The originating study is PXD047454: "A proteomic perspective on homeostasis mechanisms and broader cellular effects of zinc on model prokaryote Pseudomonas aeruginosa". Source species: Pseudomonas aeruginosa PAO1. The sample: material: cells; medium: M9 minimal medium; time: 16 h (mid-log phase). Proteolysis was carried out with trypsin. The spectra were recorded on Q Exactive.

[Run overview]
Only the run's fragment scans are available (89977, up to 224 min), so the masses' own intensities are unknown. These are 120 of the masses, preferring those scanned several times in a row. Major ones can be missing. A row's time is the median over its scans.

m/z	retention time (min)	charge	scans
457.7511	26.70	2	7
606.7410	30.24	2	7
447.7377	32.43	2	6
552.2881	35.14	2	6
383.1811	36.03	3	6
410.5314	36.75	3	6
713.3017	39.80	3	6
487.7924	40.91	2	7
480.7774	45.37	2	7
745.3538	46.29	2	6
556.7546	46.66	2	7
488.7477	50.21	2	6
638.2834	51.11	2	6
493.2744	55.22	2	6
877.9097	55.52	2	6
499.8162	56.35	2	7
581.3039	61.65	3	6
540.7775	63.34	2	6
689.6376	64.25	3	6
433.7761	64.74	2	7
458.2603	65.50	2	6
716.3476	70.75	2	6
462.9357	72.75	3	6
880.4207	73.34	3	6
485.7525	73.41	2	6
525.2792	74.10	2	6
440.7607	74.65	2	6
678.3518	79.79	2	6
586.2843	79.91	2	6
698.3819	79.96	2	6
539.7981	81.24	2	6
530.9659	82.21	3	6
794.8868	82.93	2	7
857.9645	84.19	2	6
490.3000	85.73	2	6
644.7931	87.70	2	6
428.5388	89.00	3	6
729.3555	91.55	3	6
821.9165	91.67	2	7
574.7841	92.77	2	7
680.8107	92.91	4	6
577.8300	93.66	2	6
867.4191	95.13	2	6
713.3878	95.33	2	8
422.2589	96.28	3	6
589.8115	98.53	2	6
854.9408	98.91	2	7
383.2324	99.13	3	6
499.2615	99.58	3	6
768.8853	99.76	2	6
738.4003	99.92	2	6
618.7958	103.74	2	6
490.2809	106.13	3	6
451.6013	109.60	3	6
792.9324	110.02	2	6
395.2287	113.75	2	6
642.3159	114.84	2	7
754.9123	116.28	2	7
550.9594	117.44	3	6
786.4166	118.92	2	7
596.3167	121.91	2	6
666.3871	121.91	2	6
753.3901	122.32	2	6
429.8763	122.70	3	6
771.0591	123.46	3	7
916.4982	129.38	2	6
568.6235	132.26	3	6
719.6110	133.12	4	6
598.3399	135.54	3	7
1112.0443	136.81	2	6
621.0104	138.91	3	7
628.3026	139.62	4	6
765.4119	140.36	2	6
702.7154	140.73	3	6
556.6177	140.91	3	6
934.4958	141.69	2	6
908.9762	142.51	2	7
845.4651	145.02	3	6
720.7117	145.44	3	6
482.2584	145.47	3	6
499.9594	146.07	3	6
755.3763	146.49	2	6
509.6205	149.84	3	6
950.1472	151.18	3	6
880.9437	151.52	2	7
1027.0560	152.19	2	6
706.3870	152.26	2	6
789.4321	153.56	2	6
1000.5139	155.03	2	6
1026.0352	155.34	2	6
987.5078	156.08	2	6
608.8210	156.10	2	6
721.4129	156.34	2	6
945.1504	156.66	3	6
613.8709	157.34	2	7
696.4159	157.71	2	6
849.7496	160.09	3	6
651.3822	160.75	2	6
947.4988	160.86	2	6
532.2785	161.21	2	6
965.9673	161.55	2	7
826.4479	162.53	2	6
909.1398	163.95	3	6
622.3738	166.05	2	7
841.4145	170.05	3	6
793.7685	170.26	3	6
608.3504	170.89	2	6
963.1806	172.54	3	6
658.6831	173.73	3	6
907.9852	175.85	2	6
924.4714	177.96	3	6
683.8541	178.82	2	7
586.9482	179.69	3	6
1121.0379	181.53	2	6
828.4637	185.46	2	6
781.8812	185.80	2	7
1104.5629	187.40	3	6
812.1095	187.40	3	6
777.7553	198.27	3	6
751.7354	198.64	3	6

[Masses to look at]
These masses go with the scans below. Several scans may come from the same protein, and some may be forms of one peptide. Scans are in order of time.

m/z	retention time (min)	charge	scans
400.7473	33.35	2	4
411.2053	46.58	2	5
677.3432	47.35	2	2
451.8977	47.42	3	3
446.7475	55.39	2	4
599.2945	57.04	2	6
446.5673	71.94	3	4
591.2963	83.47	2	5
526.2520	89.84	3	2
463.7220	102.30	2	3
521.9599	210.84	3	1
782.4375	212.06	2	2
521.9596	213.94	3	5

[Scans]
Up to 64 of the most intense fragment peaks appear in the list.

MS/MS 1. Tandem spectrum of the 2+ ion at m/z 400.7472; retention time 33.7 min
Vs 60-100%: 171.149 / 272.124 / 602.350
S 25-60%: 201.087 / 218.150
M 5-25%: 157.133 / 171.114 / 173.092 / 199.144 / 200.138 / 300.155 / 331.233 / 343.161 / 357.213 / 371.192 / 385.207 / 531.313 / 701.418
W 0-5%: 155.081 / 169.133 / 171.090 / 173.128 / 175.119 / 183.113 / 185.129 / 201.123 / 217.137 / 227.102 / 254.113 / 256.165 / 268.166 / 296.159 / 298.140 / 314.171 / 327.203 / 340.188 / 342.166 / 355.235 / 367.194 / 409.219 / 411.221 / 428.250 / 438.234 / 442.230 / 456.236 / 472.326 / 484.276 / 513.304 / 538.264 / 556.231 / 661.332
Possible sequences:
* VVAEAIAK	98%
Peaks accounted for:
* 157.13 = AI-CO internal
* 171.11 = VA internal
* 171.15 = a2
* 173.09 = AE-CO internal
* 185.13 = AI internal
* 199.14 = b2
* 200.14 = y2-H2O
* 201.09 = AE internal
* 201.12 = y2-NH3
* 218.15 = y2
* 254.11 = AEA-H2O internal
* 256.17 = AIA internal
* 272.12 = AEA internal
* 296.16 = EAI-H2O internal
* 300.16 = VAE internal
* 314.17 = EAI internal
* 331.23 = y3
* 371.19 = VAEA internal
* 385.21 = AEAI internal
* 513.30 = y5-H2O
* 531.31 = y5
* 602.35 = y6
* 701.42 = y7

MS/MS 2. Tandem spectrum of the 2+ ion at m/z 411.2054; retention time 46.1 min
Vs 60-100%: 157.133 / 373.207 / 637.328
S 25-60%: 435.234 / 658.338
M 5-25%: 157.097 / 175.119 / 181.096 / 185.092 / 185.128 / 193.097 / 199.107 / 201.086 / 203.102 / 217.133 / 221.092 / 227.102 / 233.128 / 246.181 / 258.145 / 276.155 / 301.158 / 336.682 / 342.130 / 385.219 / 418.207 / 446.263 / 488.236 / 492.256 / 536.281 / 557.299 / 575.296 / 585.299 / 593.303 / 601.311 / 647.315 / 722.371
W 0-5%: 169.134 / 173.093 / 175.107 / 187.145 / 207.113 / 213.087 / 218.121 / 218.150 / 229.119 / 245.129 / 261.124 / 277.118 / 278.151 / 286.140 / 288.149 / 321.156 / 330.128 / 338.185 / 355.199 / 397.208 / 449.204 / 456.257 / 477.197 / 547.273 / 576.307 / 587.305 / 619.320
Possible sequences:
* YGIDPEK	99%
Peaks accounted for:
* 193.10 = a2
* 221.09 = b2
* 258.15 = y2-H2O
* 276.16 = y2
* 286.14 = GID internal
* 301.16 = y5++
* 321.16 = y6-NH3++
* 342.13 = DPE internal
* 355.20 = y3-H2O
* 373.21 = y3
* 449.20 = b4
* 488.24 = y4
* 601.31 = y5
* 658.34 = y6

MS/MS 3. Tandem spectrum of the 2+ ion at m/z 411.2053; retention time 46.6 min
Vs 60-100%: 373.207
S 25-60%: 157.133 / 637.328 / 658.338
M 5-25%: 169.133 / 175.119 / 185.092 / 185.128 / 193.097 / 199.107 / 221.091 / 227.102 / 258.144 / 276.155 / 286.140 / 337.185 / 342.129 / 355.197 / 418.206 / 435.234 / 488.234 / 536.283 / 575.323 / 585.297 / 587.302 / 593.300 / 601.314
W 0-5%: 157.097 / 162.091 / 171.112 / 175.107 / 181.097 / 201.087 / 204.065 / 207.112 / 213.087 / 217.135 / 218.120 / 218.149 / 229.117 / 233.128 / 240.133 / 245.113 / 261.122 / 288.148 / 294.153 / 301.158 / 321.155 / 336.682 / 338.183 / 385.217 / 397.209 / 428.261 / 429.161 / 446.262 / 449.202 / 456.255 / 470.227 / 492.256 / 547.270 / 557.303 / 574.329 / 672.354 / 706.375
The same precursor as scan 2. The peaks in common include scan 2's b2, b4, y2, y3, y4, y5 and y6.
Possible sequences:
* YGIDPEK	99%
Peaks accounted for:
* 193.10 = a2
* 221.09 = b2
* 258.14 = y2-H2O
* 276.16 = y2
* 286.14 = GID internal
* 342.13 = DPE internal
* 355.20 = y3-H2O
* 373.21 = y3
* 449.20 = b4
* 470.23 = y4-H2O
* 488.23 = y4
* 601.31 = y5
* 658.34 = y6

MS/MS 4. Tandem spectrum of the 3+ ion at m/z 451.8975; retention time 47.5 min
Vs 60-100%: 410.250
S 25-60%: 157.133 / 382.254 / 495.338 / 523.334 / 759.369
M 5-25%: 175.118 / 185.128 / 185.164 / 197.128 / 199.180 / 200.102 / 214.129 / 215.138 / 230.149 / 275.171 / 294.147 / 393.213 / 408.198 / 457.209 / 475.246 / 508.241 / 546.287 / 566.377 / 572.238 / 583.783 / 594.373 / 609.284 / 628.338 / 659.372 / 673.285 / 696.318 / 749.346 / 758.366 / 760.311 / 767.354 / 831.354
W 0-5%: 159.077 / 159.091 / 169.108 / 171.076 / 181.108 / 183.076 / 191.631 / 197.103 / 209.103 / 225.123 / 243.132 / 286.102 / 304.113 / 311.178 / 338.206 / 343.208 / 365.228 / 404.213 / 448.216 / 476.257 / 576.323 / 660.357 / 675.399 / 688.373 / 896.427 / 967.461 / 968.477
Possible sequences:
* RGPVIASTDYM(ox)K	99%
Peaks accounted for:
* 197.10 = b2-NH3
* 214.13 = b2
* 230.15 = y2-CH4SO
* 286.10 = STD-H2O internal
* 294.15 = y2
* 304.11 = STD internal
* 311.18 = b3
* 382.25 = a4
* 393.21 = y3-CH4SO
* 410.25 = b4
* 457.21 = y3
* 495.34 = a5
* 508.24 = y4-CH4SO
* 523.33 = b5
* 566.38 = a6
* 572.24 = y4
* 594.37 = b6
* 609.28 = y5-CH4SO
* 673.29 = y5
* 696.32 = y6-CH4SO
* 760.31 = y6
* 767.35 = y7-CH4SO
* 831.35 = y7

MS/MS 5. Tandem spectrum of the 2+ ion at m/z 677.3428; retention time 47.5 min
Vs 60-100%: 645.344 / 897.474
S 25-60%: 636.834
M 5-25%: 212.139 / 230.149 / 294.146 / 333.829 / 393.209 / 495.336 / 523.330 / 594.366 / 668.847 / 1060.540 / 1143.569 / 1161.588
Same neutral mass as scan 4, at another charge and at about the same time. Shared peaks include that scan's b5, b6 and y2.
Possible sequences:
* RGPVIASTDYM(ox)K	90%
Peaks accounted for:
* 230.15 = y2-CH4SO
* 294.15 = y2
* 393.21 = y3-CH4SO
* 495.34 = a5
* 523.33 = b5
* 594.37 = b6
* 645.34 = prec-CH4SO++
* 897.47 = b9
* 1060.54 = b10
* 1143.57 = b11-CH4SO

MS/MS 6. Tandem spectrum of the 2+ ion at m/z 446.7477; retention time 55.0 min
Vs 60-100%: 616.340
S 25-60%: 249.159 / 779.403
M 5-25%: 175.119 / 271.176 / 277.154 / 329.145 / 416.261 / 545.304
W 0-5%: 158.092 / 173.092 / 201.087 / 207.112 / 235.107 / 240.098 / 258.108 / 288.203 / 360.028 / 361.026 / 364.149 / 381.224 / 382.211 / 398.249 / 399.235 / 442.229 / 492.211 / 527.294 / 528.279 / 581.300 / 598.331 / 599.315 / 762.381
Possible sequences:
* LYAEQIR	99%
Peaks accounted for:
* 158.09 = y1-NH3
* 173.09 = AE-CO internal
* 175.12 = y1
* 201.09 = AE internal
* 207.11 = YA-CO internal
* 235.11 = YA internal
* 240.10 = EQ-H2O internal
* 249.16 = a2
* 258.11 = EQ internal
* 271.18 = y2-NH3
* 277.15 = b2
* 288.20 = y2
* 329.15 = AEQ internal
* 364.15 = YAE internal
* 398.25 = y3-H2O
* 399.24 = y3-NH3
* 416.26 = y3
* 442.23 = AEQI internal
* 492.21 = YAEQ internal
* 527.29 = y4-H2O
* 528.28 = y4-NH3
* 545.30 = y4
* 598.33 = y5-H2O
* 599.32 = y5-NH3
* 616.34 = y5
* 762.38 = y6-NH3
* 779.40 = y6

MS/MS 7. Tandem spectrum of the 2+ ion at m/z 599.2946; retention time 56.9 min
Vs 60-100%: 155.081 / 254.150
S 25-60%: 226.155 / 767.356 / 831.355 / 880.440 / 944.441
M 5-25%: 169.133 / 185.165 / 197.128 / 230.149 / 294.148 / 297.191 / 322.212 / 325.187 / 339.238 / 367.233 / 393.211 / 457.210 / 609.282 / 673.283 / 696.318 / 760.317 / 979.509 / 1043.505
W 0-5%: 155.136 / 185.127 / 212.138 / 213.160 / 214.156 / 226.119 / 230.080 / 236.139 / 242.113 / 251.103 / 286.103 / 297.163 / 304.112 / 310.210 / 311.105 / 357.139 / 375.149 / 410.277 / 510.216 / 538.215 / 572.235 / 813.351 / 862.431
Relative to scan 4, the neutral mass is about 156.10 Da lighter. Recurring here: that scan's y2, y3, y4, y5, y6 and y7. Moved by the same mass: scan 4's b3 to 155.08 (b2 here), b4 to 254.15 (b3 here), b5 to 367.23 (b4 here).
Possible sequences:
* GPVIASTDYM(ox)K	99%
Peaks accounted for:
* 155.08 = b2
* 169.13 = PV-CO internal
* 185.13 = IA internal
* 185.17 = VI-CO internal
* 197.13 = PV internal
* 213.16 = VI internal
* 226.16 = a3
* 230.15 = y2-CH4SO
* 236.14 = b3-H2O
* 254.15 = b3
* 286.10 = STD-H2O internal
* 294.15 = y2
* 304.11 = STD internal
* 310.21 = PVI internal
* 311.11 = YM(ox) internal
* 339.24 = a4
* 367.23 = b4
* 375.15 = ASTD internal
* 393.21 = y3-CH4SO
* 457.21 = y3
* 572.24 = y4
* 673.28 = y5
* 696.32 = y6-CH4SO
* 760.32 = y6
* 767.36 = y7-CH4SO
* 813.35 = y7-H2O
* 831.36 = y7
* 880.44 = y8-CH4SO
* 944.44 = y8
* 979.51 = y9-CH4SO
* 1043.51 = y9

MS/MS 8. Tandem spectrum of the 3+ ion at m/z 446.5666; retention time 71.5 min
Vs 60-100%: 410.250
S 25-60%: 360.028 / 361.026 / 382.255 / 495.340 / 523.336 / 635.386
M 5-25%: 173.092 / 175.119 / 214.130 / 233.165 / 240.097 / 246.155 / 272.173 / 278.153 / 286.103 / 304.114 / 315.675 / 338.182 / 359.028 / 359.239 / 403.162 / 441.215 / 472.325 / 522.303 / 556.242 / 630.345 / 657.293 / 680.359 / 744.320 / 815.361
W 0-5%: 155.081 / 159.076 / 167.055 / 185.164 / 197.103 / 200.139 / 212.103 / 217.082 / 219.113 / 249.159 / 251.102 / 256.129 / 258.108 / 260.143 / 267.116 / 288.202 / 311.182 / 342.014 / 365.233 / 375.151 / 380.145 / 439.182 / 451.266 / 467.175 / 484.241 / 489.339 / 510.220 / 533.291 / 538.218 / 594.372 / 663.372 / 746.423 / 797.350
Compared with scan 4, this peptide measures about 15.99 Da lighter. Shared peaks include scan 4's b2, b3, b4, b5 and b6. Moved by the same mass: that scan's y2 to 278.15, y3 to 441.22, y4 to 556.24, y5 to 657.29, y6 to 744.32.
Possible sequences:
* RGPVIASTDYMK	99%
Peaks accounted for:
* 197.10 = b2-NH3
* 214.13 = b2
* 260.14 = y2-H2O
* 278.15 = y2
* 286.10 = STD-H2O internal
* 304.11 = STD internal
* 311.18 = b3
* 375.15 = ASTD internal
* 380.15 = TDY internal
* 382.26 = a4
* 410.25 = b4
* 441.22 = y3
* 467.18 = STDY internal
* 495.34 = a5
* 523.34 = b5
* 556.24 = y4
* 594.37 = b6
* 657.29 = y5
* 744.32 = y6
* 797.35 = y7-H2O
* 815.36 = y7

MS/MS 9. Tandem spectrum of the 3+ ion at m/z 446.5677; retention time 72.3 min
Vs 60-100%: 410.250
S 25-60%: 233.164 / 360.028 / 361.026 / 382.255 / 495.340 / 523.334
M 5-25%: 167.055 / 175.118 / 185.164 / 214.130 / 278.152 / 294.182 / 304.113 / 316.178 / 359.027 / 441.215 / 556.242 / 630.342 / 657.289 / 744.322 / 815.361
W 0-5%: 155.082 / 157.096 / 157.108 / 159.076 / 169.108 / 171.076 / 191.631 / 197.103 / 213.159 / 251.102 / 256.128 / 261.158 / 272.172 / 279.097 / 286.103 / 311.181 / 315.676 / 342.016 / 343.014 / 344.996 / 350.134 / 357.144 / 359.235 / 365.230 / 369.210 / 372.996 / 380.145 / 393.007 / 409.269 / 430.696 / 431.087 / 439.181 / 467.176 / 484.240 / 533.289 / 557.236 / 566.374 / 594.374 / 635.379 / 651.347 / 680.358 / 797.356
Same precursor as scan 8. Recurring here: that scan's b5, b6, y2, y3, y4, y5, y6 and y7.
Possible sequences:
* RGPVIASTDYMK	99%
Peaks accounted for:
* 197.10 = b2-NH3
* 214.13 = b2
* 278.15 = y2
* 286.10 = STD-H2O internal
* 304.11 = STD internal
* 311.18 = b3
* 380.15 = TDY internal
* 382.26 = a4
* 410.25 = b4
* 441.22 = y3
* 467.18 = STDY internal
* 495.34 = a5
* 523.33 = b5
* 556.24 = y4
* 566.37 = a6
* 594.37 = b6
* 657.29 = y5
* 744.32 = y6
* 797.36 = y7-H2O
* 815.36 = y7

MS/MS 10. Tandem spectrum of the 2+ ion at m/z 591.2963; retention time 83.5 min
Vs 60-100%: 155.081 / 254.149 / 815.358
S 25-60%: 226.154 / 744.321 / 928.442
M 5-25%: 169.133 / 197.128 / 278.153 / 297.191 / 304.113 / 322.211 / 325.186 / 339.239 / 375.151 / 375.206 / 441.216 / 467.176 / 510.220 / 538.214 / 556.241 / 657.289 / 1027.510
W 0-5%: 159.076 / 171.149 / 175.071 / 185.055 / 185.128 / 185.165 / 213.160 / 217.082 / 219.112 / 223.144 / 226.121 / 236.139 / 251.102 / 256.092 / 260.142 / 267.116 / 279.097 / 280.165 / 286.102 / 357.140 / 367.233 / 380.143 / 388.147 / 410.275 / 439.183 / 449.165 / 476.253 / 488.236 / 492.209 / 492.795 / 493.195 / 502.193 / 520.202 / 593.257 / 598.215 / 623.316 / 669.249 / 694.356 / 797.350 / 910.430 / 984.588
Against scan 7, the neutral mass is about 16.00 Da lighter. Shared peaks include scan 7's b2, b3 and b4. Shifted by that mass: that scan's y2 to 278.15, y3 to 441.22, y4 to 556.24, y5 to 657.29, y6 to 744.32.
Possible sequences:
* GPVIASTDYMK	99%
Peaks accounted for:
* 155.08 = b2
* 159.08 = AS internal
* 169.13 = PV-CO internal
* 185.13 = IA internal
* 185.17 = VI-CO internal
* 197.13 = PV internal
* 213.16 = VI internal
* 217.08 = TD internal
* 226.15 = a3
* 236.14 = b3-H2O
* 251.10 = DY-CO internal
* 254.15 = b3
* 260.14 = y2-H2O
* 278.15 = y2
* 279.10 = DY internal
* 286.10 = STD-H2O internal
* 304.11 = STD internal
* 339.24 = a4
* 367.23 = b4
* 375.15 = ASTD internal
* 380.14 = TDY internal
* 441.22 = y3
* 467.18 = STDY internal
* 556.24 = y4
* 657.29 = y5
* 744.32 = y6
* 797.35 = y7-H2O
* 815.36 = y7
* 910.43 = y8-H2O
* 928.44 = y8
* 1027.51 = y9

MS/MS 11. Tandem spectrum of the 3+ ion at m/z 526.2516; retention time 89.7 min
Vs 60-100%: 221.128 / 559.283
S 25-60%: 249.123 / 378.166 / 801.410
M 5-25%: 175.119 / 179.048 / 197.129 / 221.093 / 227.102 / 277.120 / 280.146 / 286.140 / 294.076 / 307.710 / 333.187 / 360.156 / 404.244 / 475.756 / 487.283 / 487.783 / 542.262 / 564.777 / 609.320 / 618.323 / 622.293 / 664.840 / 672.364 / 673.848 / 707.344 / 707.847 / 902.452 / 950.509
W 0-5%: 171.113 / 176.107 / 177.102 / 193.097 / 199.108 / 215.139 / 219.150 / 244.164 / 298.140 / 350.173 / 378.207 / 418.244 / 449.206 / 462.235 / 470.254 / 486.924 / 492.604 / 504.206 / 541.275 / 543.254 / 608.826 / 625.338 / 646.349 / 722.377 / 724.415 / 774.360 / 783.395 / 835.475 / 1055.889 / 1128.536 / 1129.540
Against scan 2, the neutral mass is about 755.34 Da heavier. Recurring here: that scan's b2 and b4. Shifted by that mass: scan 2's y3 to 1128.54 (y9 here).
Possible sequences:
* YGIDPEKRNPLDC(cam)	90%
Peaks accounted for:
* 179.05 = y1
* 193.10 = a2
* 221.09 = b2
* 294.08 = y2
* 449.21 = b4
* 504.21 = y4
* 564.78 = y9++
* 622.29 = y10++
* 707.34 = y12++
* 707.85 = y12++ isotope
* 774.36 = y6
* 902.45 = y7
* 1128.54 = y9
* 1129.54 = y9 isotope

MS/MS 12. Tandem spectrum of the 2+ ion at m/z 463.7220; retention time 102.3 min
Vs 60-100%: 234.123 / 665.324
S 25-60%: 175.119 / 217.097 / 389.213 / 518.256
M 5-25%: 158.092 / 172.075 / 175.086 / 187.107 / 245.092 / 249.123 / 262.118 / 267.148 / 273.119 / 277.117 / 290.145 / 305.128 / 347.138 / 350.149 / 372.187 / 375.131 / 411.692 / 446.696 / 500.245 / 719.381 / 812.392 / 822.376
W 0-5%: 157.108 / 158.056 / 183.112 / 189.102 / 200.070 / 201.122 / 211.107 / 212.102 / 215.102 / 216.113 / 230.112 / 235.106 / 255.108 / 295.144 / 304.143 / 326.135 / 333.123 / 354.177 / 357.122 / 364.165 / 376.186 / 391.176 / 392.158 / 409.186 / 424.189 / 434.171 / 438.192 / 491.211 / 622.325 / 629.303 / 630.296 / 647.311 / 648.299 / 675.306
Possible sequences:
* NFFEVDR	99%
Peaks accounted for:
* 157.11 = y1-H2O
* 158.09 = y1-NH3
* 175.12 = y1
* 187.11 = VD-CO internal
* 215.10 = VD internal
* 234.12 = a2
* 245.09 = b2-NH3
* 249.12 = FE-CO internal
* 262.12 = b2
* 267.15 = FF-CO internal
* 273.12 = y2-NH3
* 277.12 = FE internal
* 290.15 = y2
* 295.14 = FF internal
* 372.19 = y3-NH3
* 376.19 = FEV internal
* 389.21 = y3
* 391.18 = b3-H2O
* 392.16 = b3-NH3
* 409.19 = b3
* 424.19 = FFE internal
* 491.21 = FEVD internal
* 500.25 = y4-H2O
* 518.26 = y4
* 647.31 = y5-H2O
* 648.30 = y5-NH3
* 665.32 = y5
* 812.39 = y6

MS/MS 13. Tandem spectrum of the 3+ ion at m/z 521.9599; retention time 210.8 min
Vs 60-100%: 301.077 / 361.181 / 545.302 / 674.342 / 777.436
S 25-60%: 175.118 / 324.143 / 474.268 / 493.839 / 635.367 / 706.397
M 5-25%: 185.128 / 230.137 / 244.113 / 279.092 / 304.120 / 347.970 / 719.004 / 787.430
Possible sequences:
* HWVVLAALEALADR	99%
Peaks accounted for:
* 175.12 = y1
* 185.13 = LA internal
* 324.14 = b2
* 361.18 = y3
* 474.27 = y4
* 545.30 = y5
* 635.37 = b5
* 674.34 = y6
* 706.40 = b6
* 777.44 = b7
* 787.43 = y7

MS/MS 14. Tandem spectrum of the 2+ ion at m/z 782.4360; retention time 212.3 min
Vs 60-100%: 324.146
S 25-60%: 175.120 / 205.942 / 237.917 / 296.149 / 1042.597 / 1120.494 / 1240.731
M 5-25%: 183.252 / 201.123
Possible sequences:
* HWVVLAALEALADR	60%
Peaks accounted for:
* 175.12 = y1
* 296.15 = a2
* 324.15 = b2
* 1042.60 = y10
* 1240.73 = y12

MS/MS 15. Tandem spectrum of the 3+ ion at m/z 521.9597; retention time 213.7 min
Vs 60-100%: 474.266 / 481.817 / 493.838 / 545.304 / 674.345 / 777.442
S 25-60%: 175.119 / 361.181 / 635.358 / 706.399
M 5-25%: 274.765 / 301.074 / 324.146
Same precursor as scan 13, but 3 min later. Recurring here: that scan's b5, b6, b7, y1, y3, y4, y5 and y6.
Possible sequences:
* HWVVLAALEALADR	99%
Peaks accounted for:
* 175.12 = y1
* 324.15 = b2
* 361.18 = y3
* 474.27 = y4
* 545.30 = y5
* 635.36 = b5
* 674.35 = y6
* 706.40 = b6
* 777.44 = b7

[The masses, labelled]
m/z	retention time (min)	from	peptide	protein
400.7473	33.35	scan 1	VVAEAIAK	aceE
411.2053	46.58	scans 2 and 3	YGIDPEK	aceE
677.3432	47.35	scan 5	RGPVIASTDYM(ox)K	aceE
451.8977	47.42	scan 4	RGPVIASTDYM(ox)K	aceE
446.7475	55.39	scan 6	LYAEQIR	aceE
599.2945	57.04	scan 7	GPVIASTDYM(ox)K	aceE
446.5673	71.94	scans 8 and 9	RGPVIASTDYMK	aceE
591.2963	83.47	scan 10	GPVIASTDYMK	aceE
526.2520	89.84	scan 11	YGIDPEKRNPLDC(cam)	aceE
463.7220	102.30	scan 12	NFFEVDR	aceE
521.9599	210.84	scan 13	HWVVLAALEALADR	aceE
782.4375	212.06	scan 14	HWVVLAALEALADR (uncertain)	aceE, if the peptide is right
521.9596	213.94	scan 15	HWVVLAALEALADR	aceE

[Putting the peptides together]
- Scans 1, 2, 3, 4, 5, 6, 7, 8, 9, 10, 11, 12, 13 and 15: 8 peptides of Pyruvate dehydrogenase E1 component (aceE, Q59637). These scans cover residues 790-808, 835-855 and 862-882 of its 882 residues. Scan 14 may belong here too.